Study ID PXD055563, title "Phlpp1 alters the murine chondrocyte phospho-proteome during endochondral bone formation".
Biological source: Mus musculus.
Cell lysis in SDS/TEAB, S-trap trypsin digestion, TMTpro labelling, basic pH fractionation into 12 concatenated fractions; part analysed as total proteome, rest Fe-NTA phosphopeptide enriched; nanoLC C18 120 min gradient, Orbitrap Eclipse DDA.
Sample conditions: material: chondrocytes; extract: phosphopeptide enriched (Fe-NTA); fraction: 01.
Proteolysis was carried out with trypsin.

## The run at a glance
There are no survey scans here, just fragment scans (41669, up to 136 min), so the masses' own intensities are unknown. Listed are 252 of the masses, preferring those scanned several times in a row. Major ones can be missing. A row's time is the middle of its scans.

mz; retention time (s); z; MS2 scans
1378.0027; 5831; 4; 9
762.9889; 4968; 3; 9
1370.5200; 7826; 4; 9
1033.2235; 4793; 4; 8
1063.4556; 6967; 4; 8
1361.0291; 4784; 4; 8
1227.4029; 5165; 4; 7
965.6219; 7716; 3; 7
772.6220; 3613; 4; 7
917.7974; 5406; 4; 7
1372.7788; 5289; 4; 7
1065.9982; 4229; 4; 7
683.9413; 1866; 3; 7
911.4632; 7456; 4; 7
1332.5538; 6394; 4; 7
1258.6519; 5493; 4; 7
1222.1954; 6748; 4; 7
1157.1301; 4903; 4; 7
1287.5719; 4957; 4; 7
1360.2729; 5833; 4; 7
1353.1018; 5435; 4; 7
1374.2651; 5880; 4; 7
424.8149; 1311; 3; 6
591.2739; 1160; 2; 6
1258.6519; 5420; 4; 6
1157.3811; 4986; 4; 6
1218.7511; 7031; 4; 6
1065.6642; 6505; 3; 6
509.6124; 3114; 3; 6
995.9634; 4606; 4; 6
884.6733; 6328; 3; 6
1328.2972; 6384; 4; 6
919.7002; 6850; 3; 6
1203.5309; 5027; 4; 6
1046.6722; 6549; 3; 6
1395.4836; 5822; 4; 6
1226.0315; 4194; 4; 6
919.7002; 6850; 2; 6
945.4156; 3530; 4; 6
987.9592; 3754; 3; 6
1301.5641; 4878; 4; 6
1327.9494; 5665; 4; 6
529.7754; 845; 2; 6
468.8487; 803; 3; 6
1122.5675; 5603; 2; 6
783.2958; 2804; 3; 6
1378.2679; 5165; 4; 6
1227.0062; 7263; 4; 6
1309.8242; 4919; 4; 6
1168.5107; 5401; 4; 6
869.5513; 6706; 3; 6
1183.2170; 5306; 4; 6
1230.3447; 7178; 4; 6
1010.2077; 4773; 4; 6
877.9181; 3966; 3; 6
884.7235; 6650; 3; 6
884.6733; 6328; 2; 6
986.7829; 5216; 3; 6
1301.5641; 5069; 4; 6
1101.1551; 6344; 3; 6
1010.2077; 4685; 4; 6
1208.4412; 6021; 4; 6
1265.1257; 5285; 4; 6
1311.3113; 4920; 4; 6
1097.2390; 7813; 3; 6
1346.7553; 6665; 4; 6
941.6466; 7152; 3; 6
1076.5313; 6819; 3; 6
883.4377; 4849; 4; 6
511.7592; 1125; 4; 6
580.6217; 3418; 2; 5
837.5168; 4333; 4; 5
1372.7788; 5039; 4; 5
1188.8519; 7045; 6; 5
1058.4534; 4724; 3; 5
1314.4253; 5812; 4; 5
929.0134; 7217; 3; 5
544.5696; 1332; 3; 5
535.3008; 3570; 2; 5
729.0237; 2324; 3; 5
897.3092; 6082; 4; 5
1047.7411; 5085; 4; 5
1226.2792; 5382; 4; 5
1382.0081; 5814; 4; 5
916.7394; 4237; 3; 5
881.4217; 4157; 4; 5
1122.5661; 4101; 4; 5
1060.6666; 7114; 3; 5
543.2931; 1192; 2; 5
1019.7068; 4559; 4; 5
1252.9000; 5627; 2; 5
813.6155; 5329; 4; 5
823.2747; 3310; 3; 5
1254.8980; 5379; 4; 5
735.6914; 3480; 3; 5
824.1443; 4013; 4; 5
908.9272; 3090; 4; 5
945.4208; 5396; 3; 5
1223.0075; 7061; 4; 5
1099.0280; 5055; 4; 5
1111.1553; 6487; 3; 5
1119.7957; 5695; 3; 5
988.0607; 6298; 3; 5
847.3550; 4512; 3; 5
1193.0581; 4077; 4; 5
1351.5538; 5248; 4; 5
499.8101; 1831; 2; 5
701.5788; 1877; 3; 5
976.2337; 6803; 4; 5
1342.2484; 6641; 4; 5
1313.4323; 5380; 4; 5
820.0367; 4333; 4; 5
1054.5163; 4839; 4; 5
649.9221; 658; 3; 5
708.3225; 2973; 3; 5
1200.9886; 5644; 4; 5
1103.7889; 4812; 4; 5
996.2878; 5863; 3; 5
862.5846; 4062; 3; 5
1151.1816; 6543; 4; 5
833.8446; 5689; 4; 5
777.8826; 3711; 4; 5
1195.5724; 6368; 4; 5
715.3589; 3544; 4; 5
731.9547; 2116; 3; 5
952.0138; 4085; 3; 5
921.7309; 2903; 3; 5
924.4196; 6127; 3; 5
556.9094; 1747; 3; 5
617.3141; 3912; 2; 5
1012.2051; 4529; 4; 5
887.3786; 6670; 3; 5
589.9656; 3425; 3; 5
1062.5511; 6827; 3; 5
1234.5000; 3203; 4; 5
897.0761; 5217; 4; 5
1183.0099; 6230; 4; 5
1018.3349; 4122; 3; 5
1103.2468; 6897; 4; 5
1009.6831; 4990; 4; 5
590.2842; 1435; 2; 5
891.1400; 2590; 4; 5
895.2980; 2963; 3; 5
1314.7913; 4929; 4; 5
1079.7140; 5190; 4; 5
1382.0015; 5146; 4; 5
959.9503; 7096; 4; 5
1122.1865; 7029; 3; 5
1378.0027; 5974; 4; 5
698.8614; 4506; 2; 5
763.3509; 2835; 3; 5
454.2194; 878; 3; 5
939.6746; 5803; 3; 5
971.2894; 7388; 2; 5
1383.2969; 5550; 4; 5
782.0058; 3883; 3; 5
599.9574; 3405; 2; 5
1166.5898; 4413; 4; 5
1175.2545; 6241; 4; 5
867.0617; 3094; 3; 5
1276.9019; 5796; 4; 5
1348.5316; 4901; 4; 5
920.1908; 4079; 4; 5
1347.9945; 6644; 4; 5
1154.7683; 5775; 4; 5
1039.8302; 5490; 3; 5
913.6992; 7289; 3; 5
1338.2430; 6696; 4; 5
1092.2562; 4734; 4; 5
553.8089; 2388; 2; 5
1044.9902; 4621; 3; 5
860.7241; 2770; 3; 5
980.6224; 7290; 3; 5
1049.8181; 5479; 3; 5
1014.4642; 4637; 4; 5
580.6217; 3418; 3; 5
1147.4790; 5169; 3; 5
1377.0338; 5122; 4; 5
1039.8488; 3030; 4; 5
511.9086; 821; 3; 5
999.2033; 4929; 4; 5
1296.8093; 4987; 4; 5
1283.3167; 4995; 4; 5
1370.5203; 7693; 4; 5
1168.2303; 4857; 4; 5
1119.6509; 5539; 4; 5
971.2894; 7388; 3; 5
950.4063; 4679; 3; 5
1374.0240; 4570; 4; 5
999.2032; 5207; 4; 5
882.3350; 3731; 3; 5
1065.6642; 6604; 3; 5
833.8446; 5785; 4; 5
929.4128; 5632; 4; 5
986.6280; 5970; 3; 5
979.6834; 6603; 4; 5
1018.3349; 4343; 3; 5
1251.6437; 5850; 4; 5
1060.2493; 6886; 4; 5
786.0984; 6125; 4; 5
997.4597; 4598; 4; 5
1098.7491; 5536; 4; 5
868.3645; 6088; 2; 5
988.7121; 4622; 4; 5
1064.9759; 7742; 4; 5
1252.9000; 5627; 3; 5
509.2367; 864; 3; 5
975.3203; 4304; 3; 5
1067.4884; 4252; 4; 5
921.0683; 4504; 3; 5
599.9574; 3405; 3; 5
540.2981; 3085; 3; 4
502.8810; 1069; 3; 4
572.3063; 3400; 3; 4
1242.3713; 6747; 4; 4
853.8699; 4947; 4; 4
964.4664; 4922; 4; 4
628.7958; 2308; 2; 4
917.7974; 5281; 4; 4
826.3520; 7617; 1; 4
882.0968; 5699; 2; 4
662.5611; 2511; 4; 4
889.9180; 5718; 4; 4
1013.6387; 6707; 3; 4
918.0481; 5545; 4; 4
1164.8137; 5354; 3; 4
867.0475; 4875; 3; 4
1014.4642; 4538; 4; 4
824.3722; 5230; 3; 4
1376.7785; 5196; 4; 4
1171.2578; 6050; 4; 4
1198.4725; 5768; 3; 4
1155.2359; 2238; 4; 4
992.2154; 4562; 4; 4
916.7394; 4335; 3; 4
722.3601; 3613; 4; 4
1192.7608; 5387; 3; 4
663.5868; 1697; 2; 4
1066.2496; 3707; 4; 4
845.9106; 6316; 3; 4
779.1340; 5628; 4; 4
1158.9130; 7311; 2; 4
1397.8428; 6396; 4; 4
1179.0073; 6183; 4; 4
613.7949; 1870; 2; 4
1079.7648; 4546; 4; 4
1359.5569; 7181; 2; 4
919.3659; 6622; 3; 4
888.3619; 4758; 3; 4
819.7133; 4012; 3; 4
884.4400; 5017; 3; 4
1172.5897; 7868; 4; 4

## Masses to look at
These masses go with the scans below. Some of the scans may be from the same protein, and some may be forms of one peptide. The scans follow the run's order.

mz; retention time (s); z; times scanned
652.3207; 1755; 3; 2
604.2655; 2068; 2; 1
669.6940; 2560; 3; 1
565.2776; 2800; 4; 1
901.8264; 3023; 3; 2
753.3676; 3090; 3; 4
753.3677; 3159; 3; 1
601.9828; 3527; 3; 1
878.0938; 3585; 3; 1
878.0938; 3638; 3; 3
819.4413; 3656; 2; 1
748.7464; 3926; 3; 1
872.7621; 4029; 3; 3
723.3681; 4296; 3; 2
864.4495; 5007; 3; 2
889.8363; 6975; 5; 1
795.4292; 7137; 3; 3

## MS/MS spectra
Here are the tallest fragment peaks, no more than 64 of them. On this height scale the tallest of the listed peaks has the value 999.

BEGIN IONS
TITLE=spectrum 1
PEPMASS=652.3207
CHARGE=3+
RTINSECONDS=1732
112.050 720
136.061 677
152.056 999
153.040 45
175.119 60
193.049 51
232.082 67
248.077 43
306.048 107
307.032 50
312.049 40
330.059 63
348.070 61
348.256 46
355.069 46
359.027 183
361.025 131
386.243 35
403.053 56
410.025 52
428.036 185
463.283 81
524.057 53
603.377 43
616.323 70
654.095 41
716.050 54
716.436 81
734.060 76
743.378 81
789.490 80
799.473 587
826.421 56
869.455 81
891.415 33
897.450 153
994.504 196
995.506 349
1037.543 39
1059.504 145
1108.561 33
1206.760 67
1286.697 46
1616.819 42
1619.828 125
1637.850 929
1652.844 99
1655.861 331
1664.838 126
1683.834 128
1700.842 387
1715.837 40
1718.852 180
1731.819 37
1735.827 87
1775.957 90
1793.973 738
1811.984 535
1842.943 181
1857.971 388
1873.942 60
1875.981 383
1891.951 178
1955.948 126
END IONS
Leading candidate: [TMTpro]-SAPRT[Phospho]PAM[Oxidation]QPAGSAGR
Match confidence: 0.90
Source protein: a variant or close relative of Cordon-bleu protein-like 1 (Cobll1, Q3UMF0)
Peaks accounted for: 799.473: b5-H3PO4 | 994.504: b6 | 897.450: b5 | 743.378: y8 | 716.436: b4 | 869.455: a5 | 463.283: b2 | 175.119: y1 | 826.421: y9-CH4SO

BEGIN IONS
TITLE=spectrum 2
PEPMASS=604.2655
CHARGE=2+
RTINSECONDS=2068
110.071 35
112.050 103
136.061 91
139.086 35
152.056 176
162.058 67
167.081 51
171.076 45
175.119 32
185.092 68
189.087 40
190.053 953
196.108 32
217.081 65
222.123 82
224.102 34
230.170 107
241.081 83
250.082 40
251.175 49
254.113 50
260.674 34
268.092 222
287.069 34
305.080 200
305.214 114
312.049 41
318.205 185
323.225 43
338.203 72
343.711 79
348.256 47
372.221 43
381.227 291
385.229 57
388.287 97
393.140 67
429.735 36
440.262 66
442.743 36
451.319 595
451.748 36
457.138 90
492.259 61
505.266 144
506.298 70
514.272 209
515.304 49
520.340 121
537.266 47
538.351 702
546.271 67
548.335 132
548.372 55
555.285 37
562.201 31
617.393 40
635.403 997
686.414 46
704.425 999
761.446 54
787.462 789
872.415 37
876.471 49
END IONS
Leading candidate: [Acetyl]-M[Oxidation]DTS[Phospho]PSK[TMTpro]
Match confidence: 0.95
Source protein: Solute carrier family 35 member G2 (Slc35g2, D3YVE8)
Peaks accounted for: 704.425: y4-H3PO4 | 635.403: y3 | 190.053: b1 | 538.351: y2 | 451.319: y1 | 305.080: b2 | 520.340: y2-H2O | 305.214: whole tag | 241.081: b2-CH4SO | 185.092: internal PS | 162.058: a1 | 217.081: internal DT | 167.081: internal PS-H2O | 189.087: internal DT-CO | 617.393: y3-H2O | 287.069: b2-H2O

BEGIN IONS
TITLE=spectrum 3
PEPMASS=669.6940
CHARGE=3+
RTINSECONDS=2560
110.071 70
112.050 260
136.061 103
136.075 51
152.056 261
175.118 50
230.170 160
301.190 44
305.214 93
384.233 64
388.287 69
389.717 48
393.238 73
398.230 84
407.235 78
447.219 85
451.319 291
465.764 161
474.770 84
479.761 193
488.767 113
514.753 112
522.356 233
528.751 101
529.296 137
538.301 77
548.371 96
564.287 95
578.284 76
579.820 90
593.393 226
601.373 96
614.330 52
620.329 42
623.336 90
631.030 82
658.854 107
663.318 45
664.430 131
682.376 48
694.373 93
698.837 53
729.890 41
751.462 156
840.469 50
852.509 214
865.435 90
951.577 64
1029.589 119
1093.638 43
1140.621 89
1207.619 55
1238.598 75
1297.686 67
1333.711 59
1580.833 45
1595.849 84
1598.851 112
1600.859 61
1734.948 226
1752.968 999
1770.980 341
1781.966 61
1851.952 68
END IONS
Leading candidate: [TMTpro]-RAS[Phospho]GHYVTSAAAK[TMTpro]
Match confidence: 0.99
Source protein: Cordon-bleu protein-like 1 (Cobll1, Q3UMF0)
Peaks accounted for: 451.319: y1 | 522.356: y2 | 593.393: y3 | 852.509: y6 | 479.761: b6-H3PO4^2 | 751.462: y5 | 529.296: b7-H3PO4^2 | 664.430: y4 | 658.854: b10-H3PO4^2 | 528.751: b6^2 | 601.373: b3-H3PO4 | 694.373: b11-H3PO4^2 | 305.214: whole tag | 579.820: b8-H3PO4^2 | 623.336: b9-H3PO4^2 | 447.219: b5^2 | 398.230: b5-H3PO4^2 | 578.284: b7^2 | 1238.598: b8-H2O | 110.071: imm H | 951.577: y7 | 698.837: b10-H2O^2 | 136.075: imm Y | 663.318: b9-H2O^2 | 301.190: b3-H3PO4^2 | 729.890: b12-H3PO4^2

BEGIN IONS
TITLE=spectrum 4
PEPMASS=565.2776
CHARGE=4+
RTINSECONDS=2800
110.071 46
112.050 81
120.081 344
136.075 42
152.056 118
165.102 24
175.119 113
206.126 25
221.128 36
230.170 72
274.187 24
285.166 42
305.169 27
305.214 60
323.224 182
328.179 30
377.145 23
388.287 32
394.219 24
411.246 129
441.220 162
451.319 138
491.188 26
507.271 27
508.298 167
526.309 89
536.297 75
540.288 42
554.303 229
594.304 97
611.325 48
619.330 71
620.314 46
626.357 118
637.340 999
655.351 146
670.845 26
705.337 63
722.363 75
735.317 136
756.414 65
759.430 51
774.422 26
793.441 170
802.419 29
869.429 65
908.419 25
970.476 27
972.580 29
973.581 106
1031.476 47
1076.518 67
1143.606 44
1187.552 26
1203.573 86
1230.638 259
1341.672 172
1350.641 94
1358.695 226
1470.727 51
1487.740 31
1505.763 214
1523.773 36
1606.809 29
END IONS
Leading candidate: [TMTpro]-RQSSLTFQSS[Phospho]DPEHVR
Match confidence: 0.40
Runners-up: [TMTpro]-RQSSLTFQS[Phospho]SDPEHVR (confidence 0.30); [TMTpro]-RQSSLT[Phospho]FQSSDPEHVR (confidence 0.05)
These differ only in where the modification sits.
Source protein: Cordon-bleu protein-like 1 (Cobll1, Q3UMF0), if the peptide is right
Peaks accounted for under the best match: 637.340: y5 | 120.081: imm F | 554.303: b7-NH3^2 | 411.246: y3 | 175.119: y1 | 619.330: y5-H2O | 305.214: whole tag | 110.071: imm H | 620.314: y5-NH3 | 540.288: y4 | 1523.773: b11-H3PO4 | 206.126: y3^2 | 908.419: y8-H3PO4 | 274.187: y2 | 394.219: y3-NH3

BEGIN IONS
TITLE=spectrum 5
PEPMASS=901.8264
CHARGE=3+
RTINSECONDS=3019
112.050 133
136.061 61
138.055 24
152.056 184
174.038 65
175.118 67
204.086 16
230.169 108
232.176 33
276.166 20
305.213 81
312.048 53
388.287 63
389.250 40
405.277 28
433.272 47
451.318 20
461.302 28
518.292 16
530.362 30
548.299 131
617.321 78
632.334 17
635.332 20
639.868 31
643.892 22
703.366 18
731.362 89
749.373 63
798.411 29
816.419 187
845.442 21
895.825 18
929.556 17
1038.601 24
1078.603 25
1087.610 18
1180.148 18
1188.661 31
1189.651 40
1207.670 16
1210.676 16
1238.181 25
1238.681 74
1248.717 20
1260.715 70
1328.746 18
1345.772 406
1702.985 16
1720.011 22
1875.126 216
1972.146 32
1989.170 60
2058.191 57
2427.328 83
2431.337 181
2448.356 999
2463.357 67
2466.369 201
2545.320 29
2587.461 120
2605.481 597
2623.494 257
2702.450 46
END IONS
Leading candidate: [TMTpro]-QDS[Phospho]NPK[TMTpro]PK[TMTpro]PSNEITR
Match confidence: 0.99
Source protein: Cordon-bleu protein-like 1 (Cobll1, Q3UMF0)
Peaks accounted for: 1345.772: y9 | 1875.126: y11 | 816.419: y7 | 548.299: b2 | 731.362: b4-H3PO4 | 305.213: whole tag | 617.321: b3-H3PO4 | 1260.715: b6-H3PO4 | 175.118: y1 | 1989.170: y12 | 2058.191: y13-H3PO4 | 433.272: b1 | 389.250: y3 | 1972.146: y12-NH3 | 798.411: y7-H2O | 405.277: a1 | 1248.717: y8 | 276.166: y2 | 895.825: prec-H2O^3 | 1328.746: y9-NH3 | 929.556: y11-NH3^2 | 632.334: y5 | 518.292: y4

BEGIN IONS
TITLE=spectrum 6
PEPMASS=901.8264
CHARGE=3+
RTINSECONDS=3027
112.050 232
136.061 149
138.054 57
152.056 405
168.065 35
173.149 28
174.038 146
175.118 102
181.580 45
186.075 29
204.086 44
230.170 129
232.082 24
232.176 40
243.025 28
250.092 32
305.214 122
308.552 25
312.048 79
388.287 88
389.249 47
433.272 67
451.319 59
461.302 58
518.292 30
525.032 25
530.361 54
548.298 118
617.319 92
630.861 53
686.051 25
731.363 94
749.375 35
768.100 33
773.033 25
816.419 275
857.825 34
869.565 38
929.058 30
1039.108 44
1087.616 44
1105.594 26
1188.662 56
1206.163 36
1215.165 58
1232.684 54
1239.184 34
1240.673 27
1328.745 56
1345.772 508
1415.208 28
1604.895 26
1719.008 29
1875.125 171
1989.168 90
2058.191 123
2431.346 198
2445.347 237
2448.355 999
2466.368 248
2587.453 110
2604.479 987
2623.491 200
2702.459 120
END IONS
Same precursor as scan 5 and at about the same time. Shared peaks include that scan's b2, y1, y3, y4, y7, y9, y11 and y12.
Leading candidate: [TMTpro]-QDS[Phospho]NPK[TMTpro]PK[TMTpro]PSNEITR
Match confidence: 0.99
Source protein: Cordon-bleu protein-like 1 (Cobll1, Q3UMF0)
Peaks accounted for: 1345.772: y9 | 816.419: y7 | 1875.125: y11 | 2058.191: y13-H3PO4 | 305.214: whole tag | 548.298: b2 | 175.118: y1 | 731.363: b4-H3PO4 | 617.319: b3-H3PO4 | 1989.168: y12 | 433.272: b1 | 1328.745: y9-NH3 | 630.861: b6-H3PO4^2 | 389.249: y3 | 929.058: y11-H2O^2 | 518.292: y4

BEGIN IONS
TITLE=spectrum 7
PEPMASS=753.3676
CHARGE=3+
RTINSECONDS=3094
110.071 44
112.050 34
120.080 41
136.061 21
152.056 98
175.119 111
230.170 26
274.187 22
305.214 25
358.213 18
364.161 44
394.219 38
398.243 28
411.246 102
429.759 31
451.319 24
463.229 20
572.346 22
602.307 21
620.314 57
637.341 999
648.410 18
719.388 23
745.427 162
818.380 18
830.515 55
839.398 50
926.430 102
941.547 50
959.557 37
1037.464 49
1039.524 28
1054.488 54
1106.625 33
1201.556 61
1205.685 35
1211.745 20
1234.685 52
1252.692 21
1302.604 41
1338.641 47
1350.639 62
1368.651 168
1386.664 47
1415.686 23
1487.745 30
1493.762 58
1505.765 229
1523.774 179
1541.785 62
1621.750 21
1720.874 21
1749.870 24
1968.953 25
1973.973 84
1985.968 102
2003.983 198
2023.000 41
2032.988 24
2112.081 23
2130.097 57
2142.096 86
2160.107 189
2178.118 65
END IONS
Leading candidate: [TMTpro]-RQSS[Phospho]LTFQSSDPEHVR
Match confidence: 0.70
Runners-up: [TMTpro]-RQS[Phospho]SLTFQSSDPEHVR (confidence 0.30)
These differ only in where the modification sits.
Source protein: Cordon-bleu protein-like 1 (Cobll1, Q3UMF0)
Peaks accounted for under the best match: 637.341: y5 | 1523.774: b11-H3PO4 | 745.427: b4-H3PO4 | 175.119: y1 | 926.430: y8 | 411.246: y3 | 1201.556: y10 | 620.314: y5-NH3 | 1054.488: y9 | 1234.685: b8-H3PO4 | 839.398: y7 | 1037.464: y9-NH3 | 364.161: internal PEH | 110.071: imm H | 120.080: imm F | 1302.604: y11 | 394.219: y3-NH3 | 959.557: b6-H3PO4 | 1106.625: b7-H3PO4 | 429.759: b5-H3PO4^2 | 1039.524: b6-H2O | 305.214: whole tag | 1749.870: b13-H3PO4 | 1415.686: y12 | 274.187: y2 | 572.346: b2-NH3 | 1621.750: b11 | 463.229: internal PEHV | 648.410: a3

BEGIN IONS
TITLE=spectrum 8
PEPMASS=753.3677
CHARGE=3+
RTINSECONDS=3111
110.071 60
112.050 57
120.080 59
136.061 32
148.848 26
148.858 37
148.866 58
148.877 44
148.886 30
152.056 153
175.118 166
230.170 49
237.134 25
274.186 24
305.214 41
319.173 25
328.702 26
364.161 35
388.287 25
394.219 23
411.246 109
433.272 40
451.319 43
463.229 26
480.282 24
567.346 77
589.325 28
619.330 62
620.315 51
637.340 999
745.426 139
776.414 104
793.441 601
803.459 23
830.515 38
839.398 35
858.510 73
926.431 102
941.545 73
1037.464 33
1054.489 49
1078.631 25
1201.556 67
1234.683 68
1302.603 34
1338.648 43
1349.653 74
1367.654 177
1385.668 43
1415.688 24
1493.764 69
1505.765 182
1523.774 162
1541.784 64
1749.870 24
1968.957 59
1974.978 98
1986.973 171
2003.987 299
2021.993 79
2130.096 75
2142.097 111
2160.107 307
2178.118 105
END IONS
Leading candidate: [TMTpro]-RQSS[Phospho]LTFQSSDPEHVR
Match confidence: 0.65
Runners-up: [TMTpro]-RQS[Phospho]SLTFQSSDPEHVR (confidence 0.30)
These differ only in where the modification sits.
Source protein: Cordon-bleu protein-like 1 (Cobll1, Q3UMF0)
Peaks accounted for under the best match: 637.340: y5 | 175.118: y1 | 1523.774: b11-H3PO4 | 745.426: b4-H3PO4 | 411.246: y3 | 926.431: y8 | 858.510: b5-H3PO4 | 1234.683: b8-H3PO4 | 1201.556: y10 | 619.330: y5-H2O | 110.071: imm H | 120.080: imm F | 620.315: y5-NH3 | 1054.489: y9 | 305.214: whole tag | 839.398: y7 | 364.161: internal PEH | 1302.603: y11 | 1037.464: y9-NH3 | 463.229: internal PEHV | 319.173: y5^2 | 480.282: b6-H3PO4^2 | 274.186: y2 | 1749.870: b13-H3PO4 | 1415.688: y12 | 394.219: y3-NH3

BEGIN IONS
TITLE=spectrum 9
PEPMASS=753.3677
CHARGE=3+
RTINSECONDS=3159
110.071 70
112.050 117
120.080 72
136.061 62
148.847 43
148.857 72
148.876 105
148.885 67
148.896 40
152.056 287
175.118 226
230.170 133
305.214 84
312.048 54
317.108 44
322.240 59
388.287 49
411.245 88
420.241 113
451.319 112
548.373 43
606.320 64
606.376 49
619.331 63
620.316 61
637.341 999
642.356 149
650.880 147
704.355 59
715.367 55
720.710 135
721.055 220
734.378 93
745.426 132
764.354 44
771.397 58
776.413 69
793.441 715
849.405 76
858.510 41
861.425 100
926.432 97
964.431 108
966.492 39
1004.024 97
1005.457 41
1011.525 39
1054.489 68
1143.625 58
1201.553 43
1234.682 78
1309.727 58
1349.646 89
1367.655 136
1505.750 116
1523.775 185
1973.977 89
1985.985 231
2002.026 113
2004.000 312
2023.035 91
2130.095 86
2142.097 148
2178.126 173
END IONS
Leading candidate: [TMTpro]-RQSS[Phospho]LTFQSSDPEHVR
Match confidence: 0.55
Runners-up: [TMTpro]-RQS[Phospho]SLTFQSSDPEHVR (confidence 0.30); [TMTpro]-RQSSLT[Phospho]FQSSDPEHVR (confidence 0.15)
These differ only in where the modification sits.
Source protein: Cordon-bleu protein-like 1 (Cobll1, Q3UMF0)
Peaks accounted for under the best match: 637.341: y5 | 1985.985: b15-H3PO4 | 175.118: y1 | 1523.775: b11-H3PO4 | 720.710: prec-H3PO4^3 | 745.426: b4-H3PO4 | 926.432: y8 | 411.245: y3 | 305.214: whole tag | 1234.682: b8-H3PO4 | 120.080: imm F | 110.071: imm H | 1054.489: y9 | 619.331: y5-H2O | 620.316: y5-NH3 | 1201.553: y10 | 858.510: b5-H3PO4

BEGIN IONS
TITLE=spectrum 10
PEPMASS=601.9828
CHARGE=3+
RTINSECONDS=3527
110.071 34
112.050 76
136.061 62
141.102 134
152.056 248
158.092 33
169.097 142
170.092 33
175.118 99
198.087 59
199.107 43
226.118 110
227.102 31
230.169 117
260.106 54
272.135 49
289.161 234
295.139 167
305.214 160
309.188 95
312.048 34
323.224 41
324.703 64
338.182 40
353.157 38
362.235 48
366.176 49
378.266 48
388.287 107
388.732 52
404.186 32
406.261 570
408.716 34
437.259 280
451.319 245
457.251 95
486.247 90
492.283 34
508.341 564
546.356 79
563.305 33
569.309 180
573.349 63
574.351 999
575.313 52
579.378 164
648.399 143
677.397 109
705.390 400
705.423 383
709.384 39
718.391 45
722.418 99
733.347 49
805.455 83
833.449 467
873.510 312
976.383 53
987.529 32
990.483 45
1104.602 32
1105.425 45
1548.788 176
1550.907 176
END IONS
Leading candidate: [TMTpro]-TPAMQPAGS[Phospho]AGK[TMTpro]
Match confidence: 0.99
Source protein: Cordon-bleu protein-like 1 (Cobll1, Q3UMF0)
Peaks accounted for: 574.351: b3 | 406.261: b1 | 508.341: y2 | 833.449: b5 | 705.390: b4 | 705.423: y5-H3PO4 | 873.510: y7-H3PO4 | 437.259: y7-H3PO4^2 | 451.319: y1 | 579.378: y3 | 305.214: whole tag | 648.399: y4-H3PO4 | 169.097: internal PA | 141.102: internal PA-CO | 226.118: internal QP | 677.397: a4 | 486.247: y7^2 | 805.455: a5 | 546.356: a3 | 324.703: y4-H3PO4^2 | 260.106: internal MQ | 388.732: y6-H3PO4^2 | 378.266: a1

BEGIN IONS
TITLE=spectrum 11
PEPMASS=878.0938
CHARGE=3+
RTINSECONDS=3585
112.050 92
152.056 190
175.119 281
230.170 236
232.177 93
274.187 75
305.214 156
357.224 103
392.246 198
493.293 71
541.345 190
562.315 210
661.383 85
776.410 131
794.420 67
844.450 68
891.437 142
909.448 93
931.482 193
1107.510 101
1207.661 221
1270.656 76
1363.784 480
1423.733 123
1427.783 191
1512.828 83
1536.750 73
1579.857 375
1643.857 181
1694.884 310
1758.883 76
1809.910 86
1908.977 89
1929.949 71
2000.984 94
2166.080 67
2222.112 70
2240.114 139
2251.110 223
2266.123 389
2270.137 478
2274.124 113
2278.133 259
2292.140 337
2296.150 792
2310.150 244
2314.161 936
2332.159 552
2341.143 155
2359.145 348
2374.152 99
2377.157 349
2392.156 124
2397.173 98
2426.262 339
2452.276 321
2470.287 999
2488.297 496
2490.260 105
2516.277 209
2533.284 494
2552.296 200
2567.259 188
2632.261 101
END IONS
Leading candidate: [TMTpro]-STS[Phospho]VDDTDK[TMTpro]SSSEAIM[Oxidation]VR
Match confidence: 0.85
Source protein: Cordon-bleu protein-like 1 (Cobll1, Q3UMF0)
Peaks accounted for: 1363.784: y10-CH4SO | 1579.857: y12-CH4SO | 1694.884: y13-CH4SO | 175.119: y1 | 562.315: b3-H3PO4 | 392.246: b1 | 931.482: y9-CH4SO | 1427.783: y10 | 541.345: y5-CH4SO | 1643.857: y12 | 305.214: whole tag | 891.437: b6-H3PO4 | 776.410: b5-H3PO4 | 357.224: y3-CH4SO | 1107.510: b8-H3PO4 | 2632.261: prec | 2000.984: b14-H3PO4 | 1908.977: y15-CH4SO | 1809.910: y14-CH4SO | 661.383: b4-H3PO4 | 1758.883: y13 | 274.187: y2 | 1929.949: b13-H3PO4 | 493.293: b2 | 844.450: y8-CH4SO

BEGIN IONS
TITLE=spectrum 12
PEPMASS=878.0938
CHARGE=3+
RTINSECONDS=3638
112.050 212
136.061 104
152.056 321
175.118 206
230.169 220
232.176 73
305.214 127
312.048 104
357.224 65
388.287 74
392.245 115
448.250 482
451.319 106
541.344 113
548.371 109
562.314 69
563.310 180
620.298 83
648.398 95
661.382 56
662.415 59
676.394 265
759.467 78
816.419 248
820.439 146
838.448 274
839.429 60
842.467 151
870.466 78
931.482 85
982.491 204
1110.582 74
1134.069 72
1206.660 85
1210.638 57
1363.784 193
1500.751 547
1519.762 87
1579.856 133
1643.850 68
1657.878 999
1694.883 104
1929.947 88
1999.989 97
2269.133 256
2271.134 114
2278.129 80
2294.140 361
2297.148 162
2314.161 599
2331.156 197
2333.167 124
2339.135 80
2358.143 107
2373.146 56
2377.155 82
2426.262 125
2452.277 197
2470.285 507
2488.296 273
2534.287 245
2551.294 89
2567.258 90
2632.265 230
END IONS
Leading candidate: [TMTpro]-STS[Phospho]VDDTDK[TMTpro]SSSEAIM[Oxidation]VR
Match confidence: 0.45
Runners-up: [TMTpro]-ST[Phospho]SVDDTDK[TMTpro]SSSEAIM[Oxidation]VR (confidence 0.40)
These differ only in where the modification sits.
Source protein: Cordon-bleu protein-like 1 (Cobll1, Q3UMF0)
Peaks accounted for under the best match: 2632.265: prec | 175.118: y1 | 1363.784: y10-CH4SO | 1579.856: y12-CH4SO | 305.214: whole tag | 392.245: b1 | 541.344: y5-CH4SO | 1694.883: y13-CH4SO | 1929.947: b13-H3PO4 | 931.482: y9-CH4SO | 562.314: b3-H3PO4 | 1643.850: y12 | 357.224: y3-CH4SO | 661.382: b4-H3PO4

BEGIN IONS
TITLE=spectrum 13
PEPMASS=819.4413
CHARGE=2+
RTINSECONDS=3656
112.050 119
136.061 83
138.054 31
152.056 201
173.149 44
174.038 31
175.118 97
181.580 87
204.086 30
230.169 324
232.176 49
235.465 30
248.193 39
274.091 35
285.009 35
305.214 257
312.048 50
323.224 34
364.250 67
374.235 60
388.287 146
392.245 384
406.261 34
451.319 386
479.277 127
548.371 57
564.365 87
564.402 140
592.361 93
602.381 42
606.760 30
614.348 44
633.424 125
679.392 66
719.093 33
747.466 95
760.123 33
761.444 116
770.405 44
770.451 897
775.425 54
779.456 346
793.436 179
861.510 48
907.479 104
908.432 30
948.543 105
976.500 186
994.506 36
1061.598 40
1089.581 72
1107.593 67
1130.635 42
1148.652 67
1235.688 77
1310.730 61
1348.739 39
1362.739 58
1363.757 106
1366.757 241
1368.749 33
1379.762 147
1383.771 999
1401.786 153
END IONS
Leading candidate: [TMTpro]-SSLSNNS[Phospho]LK[TMTpro]
Match confidence: 0.99
Source protein: Ankyrin repeat domain 50 (Ankrd50, F7BE84)
Peaks accounted for: 770.451: prec-H3PO4^2 | 451.319: y1 | 392.245: b1 | 305.214: whole tag | 976.500: b7-H3PO4 | 793.436: b5 | 564.402: y2 | 479.277: b2 | 633.424: y3-H3PO4 | 948.543: y6-H3PO4 | 907.479: b6 | 747.466: y4-H3PO4 | 592.361: b3 | 564.365: a3 | 1089.581: b8-H3PO4 | 1148.652: y8-H3PO4 | 364.250: a1 | 679.392: b4 | 374.235: y4-H3PO4^2 | 775.425: b5-H2O | 861.510: y5-H3PO4

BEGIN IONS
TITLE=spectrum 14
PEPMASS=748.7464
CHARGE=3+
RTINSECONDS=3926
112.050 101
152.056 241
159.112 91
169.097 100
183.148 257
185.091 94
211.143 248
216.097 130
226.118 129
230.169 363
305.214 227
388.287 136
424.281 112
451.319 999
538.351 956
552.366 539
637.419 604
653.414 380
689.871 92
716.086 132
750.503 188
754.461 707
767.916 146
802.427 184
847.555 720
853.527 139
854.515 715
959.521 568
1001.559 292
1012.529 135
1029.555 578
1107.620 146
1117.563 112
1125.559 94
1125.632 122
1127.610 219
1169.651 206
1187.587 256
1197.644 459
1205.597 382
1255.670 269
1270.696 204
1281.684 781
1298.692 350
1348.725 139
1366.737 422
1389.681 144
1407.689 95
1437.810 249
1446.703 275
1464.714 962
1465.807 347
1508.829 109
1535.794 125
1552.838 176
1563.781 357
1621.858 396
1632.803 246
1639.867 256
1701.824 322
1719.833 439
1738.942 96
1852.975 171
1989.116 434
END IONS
Leading candidate: [TMTpro]-REQTASAPAT[Phospho]PLVSK[TMTpro]
Match confidence: 0.45
Runners-up: [TMTpro]-REQTAS[Phospho]APATPLVSK[TMTpro] (confidence 0.40)
These differ only in where the modification sits.
Source protein: Cordon-bleu protein-like 1 (Cobll1, Q3UMF0)
Peaks accounted for under the best match: 451.319: y1 | 538.351: y2 | 847.555: y5 | 637.419: y3 | 959.521: b6-H2O | 305.214: whole tag | 1127.610: b8-H2O | 750.503: y4 | 716.086: prec-H3PO4^3 | 424.281: y5^2

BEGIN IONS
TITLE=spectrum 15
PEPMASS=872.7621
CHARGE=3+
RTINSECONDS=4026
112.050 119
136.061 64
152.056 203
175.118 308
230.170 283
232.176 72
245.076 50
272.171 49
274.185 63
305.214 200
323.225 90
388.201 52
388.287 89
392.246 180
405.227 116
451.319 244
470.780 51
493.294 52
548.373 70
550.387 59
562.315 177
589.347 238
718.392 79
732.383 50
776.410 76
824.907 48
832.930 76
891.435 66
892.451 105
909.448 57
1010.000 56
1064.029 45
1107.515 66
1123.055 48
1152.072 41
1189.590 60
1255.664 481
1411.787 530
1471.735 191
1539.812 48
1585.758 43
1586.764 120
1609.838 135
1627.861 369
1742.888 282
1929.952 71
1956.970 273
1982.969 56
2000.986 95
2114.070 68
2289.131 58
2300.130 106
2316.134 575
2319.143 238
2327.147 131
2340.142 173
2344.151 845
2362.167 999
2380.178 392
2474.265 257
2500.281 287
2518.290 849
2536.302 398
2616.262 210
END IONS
Relative to scan 11, the neutral mass is about 16.00 Da lighter. Shared peaks include scan 11's b1, b2, y1 and y2. Moved by the same mass: that scan's y10 to 1411.787, y12 to 1627.861, y13 to 1742.888.
Leading candidate: [TMTpro]-STS[Phospho]VDDTDK[TMTpro]SSSEAIMVR
Match confidence: 0.95
Source protein: Cordon-bleu protein-like 1 (Cobll1, Q3UMF0)
Peaks accounted for: 1411.787: y10 | 1627.861: y12 | 175.118: y1 | 1742.888: y13 | 1956.970: y15 | 589.347: y5 | 2616.262: prec | 305.214: whole tag | 392.246: b1 | 562.315: b3-H3PO4 | 1609.838: y12-H2O | 405.227: y3 | 892.451: y8 | 2000.986: b14-H3PO4 | 718.392: y6 | 776.410: b5-H3PO4 | 1929.952: b13-H3PO4 | 2114.070: b15-H3PO4 | 891.435: b6-H3PO4 | 1107.515: b8-H3PO4 | 274.185: y2 | 493.294: b2 | 388.201: y3-NH3 | 1539.812: b9-H3PO4 | 1123.055: b16-H3PO4^2 | 1064.029: y17-H3PO4^2

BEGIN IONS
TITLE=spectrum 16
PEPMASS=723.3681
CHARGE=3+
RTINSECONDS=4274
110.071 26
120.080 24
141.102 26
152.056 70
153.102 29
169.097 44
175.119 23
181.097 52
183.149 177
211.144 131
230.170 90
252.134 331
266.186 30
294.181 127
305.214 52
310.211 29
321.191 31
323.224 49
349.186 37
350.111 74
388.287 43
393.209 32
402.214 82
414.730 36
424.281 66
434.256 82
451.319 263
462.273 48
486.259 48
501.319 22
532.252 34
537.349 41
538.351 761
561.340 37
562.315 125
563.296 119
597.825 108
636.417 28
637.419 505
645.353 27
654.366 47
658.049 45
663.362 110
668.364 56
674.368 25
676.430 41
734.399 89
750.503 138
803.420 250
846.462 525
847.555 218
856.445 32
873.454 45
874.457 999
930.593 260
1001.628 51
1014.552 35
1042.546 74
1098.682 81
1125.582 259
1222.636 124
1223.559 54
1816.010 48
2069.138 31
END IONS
Leading candidate: [TMTpro]-EQTAS[Phospho]APAT[Phospho]PLVSK[TMTpro]
Match confidence: 0.99
Source protein: Cordon-bleu protein-like 1 (Cobll1, Q3UMF0)
Peaks accounted for: 874.457: b6-H3PO4 | 538.351: y2 | 637.419: y3 | 451.319: y1 | 930.593: y6-H3PO4 | 803.420: b5-H3PO4 | 847.555: y5 | 183.149: internal PL-CO | 750.503: y4 | 211.144: internal PL | 562.315: b2 | 663.362: b3 | 734.399: b4 | 434.256: b1 | 1098.682: y8-H3PO4 | 1042.546: b8-H3PO4 | 350.111: internal PAT[Phospho] | 424.281: y5^2 | 1223.559: b9-H3PO4 | 305.214: whole tag | 1001.628: y7-H3PO4 | 169.097: internal AP | 310.211: y3-H2O^2 | 645.353: b3-H2O | 141.102: internal AP-CO | 501.319: y7-H3PO4^2

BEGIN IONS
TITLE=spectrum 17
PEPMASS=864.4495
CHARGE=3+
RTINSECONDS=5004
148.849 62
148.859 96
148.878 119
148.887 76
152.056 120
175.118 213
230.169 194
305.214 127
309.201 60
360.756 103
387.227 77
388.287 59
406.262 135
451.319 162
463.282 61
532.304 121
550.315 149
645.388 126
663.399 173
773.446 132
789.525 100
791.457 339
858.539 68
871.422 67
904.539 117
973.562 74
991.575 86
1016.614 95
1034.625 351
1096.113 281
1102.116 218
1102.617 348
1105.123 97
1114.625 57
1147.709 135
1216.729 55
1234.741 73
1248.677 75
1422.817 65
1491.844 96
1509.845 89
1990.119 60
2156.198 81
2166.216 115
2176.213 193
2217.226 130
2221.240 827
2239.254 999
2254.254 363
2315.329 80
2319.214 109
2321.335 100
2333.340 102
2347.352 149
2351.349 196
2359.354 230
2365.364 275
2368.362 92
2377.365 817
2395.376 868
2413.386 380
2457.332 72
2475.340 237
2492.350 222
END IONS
Leading candidate: [TMTpro]-TGSLQLS[Phospho]STSIGTSS[Phospho]LK[TMTpro]R
Match confidence: 0.50
Runners-up: [TMTpro]-TGSLQLSS[Phospho]TSIGTSS[Phospho]LK[TMTpro]R (confidence 0.20); [TMTpro]-TGSLQLSST[Phospho]SIGTSS[Phospho]LK[TMTpro]R (confidence 0.15); [TMTpro]-TGSLQLS[Phospho]STSIGTS[Phospho]SLK[TMTpro]R (confidence 0.05)
These differ only in where the modification sits.
Source protein: Cordon-bleu protein-like 1 (Cobll1, Q3UMF0)
Peaks accounted for under the best match: 1034.625: y7-H3PO4 | 791.457: b5 | 175.118: y1 | 663.399: b4 | 550.315: b3 | 406.262: b1 | 1147.709: y8-H3PO4 | 773.446: b5-H2O | 305.214: whole tag | 645.388: b4-H2O | 532.304: b3-H2O | 904.539: b6 | 360.756: y3^2 | 789.525: y4-H3PO4 | 1248.677: b10-H3PO4 | 973.562: b7-H3PO4 | 1234.741: y9-H3PO4 | 1422.817: y11-H3PO4 | 463.282: b2

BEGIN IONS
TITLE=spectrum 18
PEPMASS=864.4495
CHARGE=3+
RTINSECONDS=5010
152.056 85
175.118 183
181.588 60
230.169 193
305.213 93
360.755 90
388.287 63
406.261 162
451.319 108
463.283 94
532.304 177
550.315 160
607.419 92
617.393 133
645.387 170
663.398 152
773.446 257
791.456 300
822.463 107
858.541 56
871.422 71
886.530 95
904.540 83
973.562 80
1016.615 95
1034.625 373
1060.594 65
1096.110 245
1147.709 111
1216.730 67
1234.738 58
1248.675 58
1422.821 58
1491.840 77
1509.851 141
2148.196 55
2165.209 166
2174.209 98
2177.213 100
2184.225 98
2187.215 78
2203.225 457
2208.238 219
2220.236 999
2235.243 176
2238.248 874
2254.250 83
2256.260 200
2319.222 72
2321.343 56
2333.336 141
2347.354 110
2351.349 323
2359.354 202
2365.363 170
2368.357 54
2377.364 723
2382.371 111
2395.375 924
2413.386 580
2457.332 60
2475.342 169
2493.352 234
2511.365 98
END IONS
Leading candidate: [TMTpro]-TGSLQLS[Phospho]STSIGTSS[Phospho]LK[TMTpro]R
Match confidence: 0.35
Runners-up: [TMTpro]-TGSLQLS[Phospho]STSIGTS[Phospho]SLK[TMTpro]R (confidence 0.35); [TMTpro]-TGSLQLS[Phospho]STSIGT[Phospho]SSLK[TMTpro]R (confidence 0.20)
These differ only in where the modification sits.
Source protein: Cordon-bleu protein-like 1 (Cobll1, Q3UMF0)
Peaks accounted for under the best match: 1034.625: y7-H3PO4 | 791.456: b5 | 773.446: b5-H2O | 175.118: y1 | 532.304: b3-H2O | 645.387: b4-H2O | 406.261: b1 | 550.315: b3 | 663.398: b4 | 1147.709: y8-H3PO4 | 886.530: b6-H2O | 463.283: b2 | 305.213: whole tag | 607.419: y2 | 360.755: y3^2 | 904.540: b6 | 973.562: b7-H3PO4 | 2319.222: b17-H3PO4 | 1060.594: b8-H3PO4 | 1248.675: b10-H3PO4 | 1234.738: y9-H3PO4 | 1422.821: y11-H3PO4

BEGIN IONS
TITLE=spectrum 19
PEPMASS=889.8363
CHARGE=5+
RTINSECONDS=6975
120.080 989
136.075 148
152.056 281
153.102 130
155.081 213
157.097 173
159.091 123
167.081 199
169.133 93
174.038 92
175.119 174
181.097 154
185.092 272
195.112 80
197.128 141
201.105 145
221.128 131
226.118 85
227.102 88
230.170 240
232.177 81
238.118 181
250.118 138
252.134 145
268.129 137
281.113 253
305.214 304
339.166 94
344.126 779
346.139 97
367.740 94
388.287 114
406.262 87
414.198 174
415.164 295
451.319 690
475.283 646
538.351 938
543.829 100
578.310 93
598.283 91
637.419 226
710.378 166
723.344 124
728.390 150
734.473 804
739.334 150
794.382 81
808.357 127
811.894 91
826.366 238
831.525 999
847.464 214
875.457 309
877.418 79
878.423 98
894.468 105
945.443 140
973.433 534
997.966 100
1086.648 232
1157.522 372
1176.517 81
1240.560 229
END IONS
Leading candidate: [TMTpro]-TS[Phospho]PSSFPSPSTQPPGPSWTATFDTVPMDAPTGPPVSK[TMTpro]
Match confidence: 0.60
Source protein: Serine/threonine-protein phosphatase 6 regulatory subunit 1 (Ppp6r1, Q7TSI3), if the peptide is right
Peaks accounted for: 831.525: y5 | 120.080: imm F | 538.351: y2 | 734.473: y4 | 344.126: internal PMD | 451.319: y1 | 475.283: b2-H3PO4 | 973.433: b6-H2O | 1157.522: b8-H2O | 305.214: whole tag | 415.164: internal PMDA | 185.092: internal PS | 826.366: b5-H2O | 1086.648: y8 | 637.419: y3 | 155.081: internal PG | 167.081: internal PS-H2O | 414.198: internal PSTQ | 157.097: internal PS-CO | 739.334: b4-H2O | 252.134: internal PPG | 197.128: internal VP | 159.091: imm W | 543.829: y8^2 | 367.740: y4^2 | 339.166: internal PGPS | 169.133: internal VP-CO | 598.283: internal PSPSTQ | 406.262: b1 | 226.118: internal QP | 195.112: internal PP

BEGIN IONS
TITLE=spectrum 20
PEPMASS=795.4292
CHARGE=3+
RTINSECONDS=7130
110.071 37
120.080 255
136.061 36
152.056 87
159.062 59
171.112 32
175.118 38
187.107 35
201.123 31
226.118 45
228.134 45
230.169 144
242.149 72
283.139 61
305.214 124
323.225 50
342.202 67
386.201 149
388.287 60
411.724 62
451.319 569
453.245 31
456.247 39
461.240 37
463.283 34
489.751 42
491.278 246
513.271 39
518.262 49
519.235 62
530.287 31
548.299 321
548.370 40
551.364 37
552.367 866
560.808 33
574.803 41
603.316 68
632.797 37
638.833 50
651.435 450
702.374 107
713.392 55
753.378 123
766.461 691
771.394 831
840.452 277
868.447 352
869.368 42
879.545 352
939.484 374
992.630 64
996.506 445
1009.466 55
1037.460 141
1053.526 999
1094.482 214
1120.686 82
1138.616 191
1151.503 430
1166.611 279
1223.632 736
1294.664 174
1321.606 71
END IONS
Leading candidate: [TMTpro]-GEGPGS[Phospho]PAGGLGALLDVTK[TMTpro]
Match confidence: 0.99
Source protein: Protein odd-skipped-related 1 (Osr1, Q9WVG7)
Peaks accounted for: 1053.526: b10-H3PO4 | 552.367: y2 | 771.394: b6-H3PO4 | 1223.632: b12-H3PO4 | 766.461: y4 | 451.319: y1 | 651.435: y3 | 996.506: b9-H3PO4 | 1151.503: b10 | 939.484: b8-H3PO4 | 868.447: b7-H3PO4 | 879.545: y5 | 548.299: b3 | 1166.611: b11-H3PO4 | 491.278: b2 | 1094.482: b9 | 1294.664: b13-H3PO4 | 1037.460: b8 | 305.214: whole tag | 702.374: b5 | 1120.686: y8 | 242.149: internal LGA | 1321.606: b12 | 342.202: internal LLD | 992.630: y6 | 283.139: internal PAGG | 1009.466: a8 | 226.118: internal PAG | 228.134: internal GGL | 869.368: b6 | 463.283: a2 | 171.112: internal GL | 453.245: internal PAGGLG | 530.287: b3-H2O | 201.123: internal VT

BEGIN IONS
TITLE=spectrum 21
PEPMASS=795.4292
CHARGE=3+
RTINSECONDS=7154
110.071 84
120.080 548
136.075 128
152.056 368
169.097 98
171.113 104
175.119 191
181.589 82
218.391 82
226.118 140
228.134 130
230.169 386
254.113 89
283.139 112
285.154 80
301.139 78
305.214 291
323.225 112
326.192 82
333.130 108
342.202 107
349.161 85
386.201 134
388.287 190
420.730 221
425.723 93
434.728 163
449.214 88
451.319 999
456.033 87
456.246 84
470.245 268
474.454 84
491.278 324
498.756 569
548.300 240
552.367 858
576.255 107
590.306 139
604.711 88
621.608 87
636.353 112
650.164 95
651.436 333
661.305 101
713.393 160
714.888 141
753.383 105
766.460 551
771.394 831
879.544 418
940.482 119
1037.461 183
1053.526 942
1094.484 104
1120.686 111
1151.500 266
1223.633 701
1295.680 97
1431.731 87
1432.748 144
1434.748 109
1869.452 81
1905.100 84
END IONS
The same precursor as scan 20 and at about the same time. The peaks in common include scan 20's b9, b10, y1, y2, y3, y4, y5 and y8.
Leading candidate: [TMTpro]-GEGPGS[Phospho]PAGGLGALLDVTK[TMTpro]
Match confidence: 0.99
Source protein: Protein odd-skipped-related 1 (Osr1, Q9WVG7)
Peaks accounted for: 451.319: y1 | 1053.526: b10-H3PO4 | 552.367: y2 | 771.394: b6-H3PO4 | 1223.633: b12-H3PO4 | 766.460: y4 | 879.544: y5 | 651.436: y3 | 491.278: b2 | 305.214: whole tag | 1151.500: b10 | 548.300: b3 | 1037.461: b8 | 226.118: internal PAG | 228.134: internal GGL | 283.139: internal PAGG | 1120.686: y8 | 342.202: internal LLD | 171.113: internal GL | 1094.484: b9 | 169.097: internal PA | 285.154: internal GGLG

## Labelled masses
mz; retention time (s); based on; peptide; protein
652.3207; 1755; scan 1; [TMTpro]-SAPRT[Phospho]PAM[Oxidation]QPAGSAGR; a variant or close relative of Cobll1
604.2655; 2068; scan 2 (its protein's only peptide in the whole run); [Acetyl]-M[Oxidation]DTS[Phospho]PSK[TMTpro]; Slc35g2 (rests on one peptide)
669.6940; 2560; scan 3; [TMTpro]-RAS[Phospho]GHYVTSAAAK[TMTpro]; Cobll1
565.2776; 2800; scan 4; [TMTpro]-RQSSLTFQSS[Phospho]DPEHVR (only a guess); Cobll1, if the peptide is right
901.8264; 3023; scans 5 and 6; [TMTpro]-QDS[Phospho]NPK[TMTpro]PK[TMTpro]PSNEITR; Cobll1
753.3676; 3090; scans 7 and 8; [TMTpro]-RQSS[Phospho]LTFQSSDPEHVR (site uncertain); Cobll1
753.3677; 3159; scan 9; [TMTpro]-RQSS[Phospho]LTFQSSDPEHVR (site uncertain); Cobll1
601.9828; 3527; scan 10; [TMTpro]-TPAMQPAGS[Phospho]AGK[TMTpro]; Cobll1
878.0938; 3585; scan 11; [TMTpro]-STS[Phospho]VDDTDK[TMTpro]SSSEAIM[Oxidation]VR; Cobll1
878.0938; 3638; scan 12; [TMTpro]-STS[Phospho]VDDTDK[TMTpro]SSSEAIM[Oxidation]VR (site uncertain); Cobll1
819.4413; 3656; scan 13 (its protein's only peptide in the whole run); [TMTpro]-SSLSNNS[Phospho]LK[TMTpro]; Ankrd50 (rests on one peptide)
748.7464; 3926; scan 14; [TMTpro]-REQTASAPAT[Phospho]PLVSK[TMTpro] (site uncertain); Cobll1
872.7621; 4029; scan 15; [TMTpro]-STS[Phospho]VDDTDK[TMTpro]SSSEAIMVR; Cobll1
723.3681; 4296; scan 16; [TMTpro]-EQTAS[Phospho]APAT[Phospho]PLVSK[TMTpro]; Cobll1
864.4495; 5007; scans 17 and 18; [TMTpro]-TGSLQLS[Phospho]STSIGTSS[Phospho]LK[TMTpro]R (site uncertain); Cobll1
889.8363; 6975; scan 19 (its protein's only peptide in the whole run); [TMTpro]-TS[Phospho]PSSFPSPSTQPPGPSWTATFDTVPMDAPTGPPVSK[TMTpro] (uncertain); Ppp6r1, if the peptide is right (rests on one peptide)
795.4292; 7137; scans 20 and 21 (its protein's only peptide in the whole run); [TMTpro]-GEGPGS[Phospho]PAGGLGALLDVTK[TMTpro]; Osr1 (rests on one peptide)

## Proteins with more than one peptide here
- Scans 1, 3, 5, 6, 7, 8, 9, 10, 11, 12, 14, 15, 16, 17 and 18: 9 peptides of Cordon-bleu protein-like 1 (Cobll1, Q3UMF0) or of its close relatives. Scan 4 may belong here too.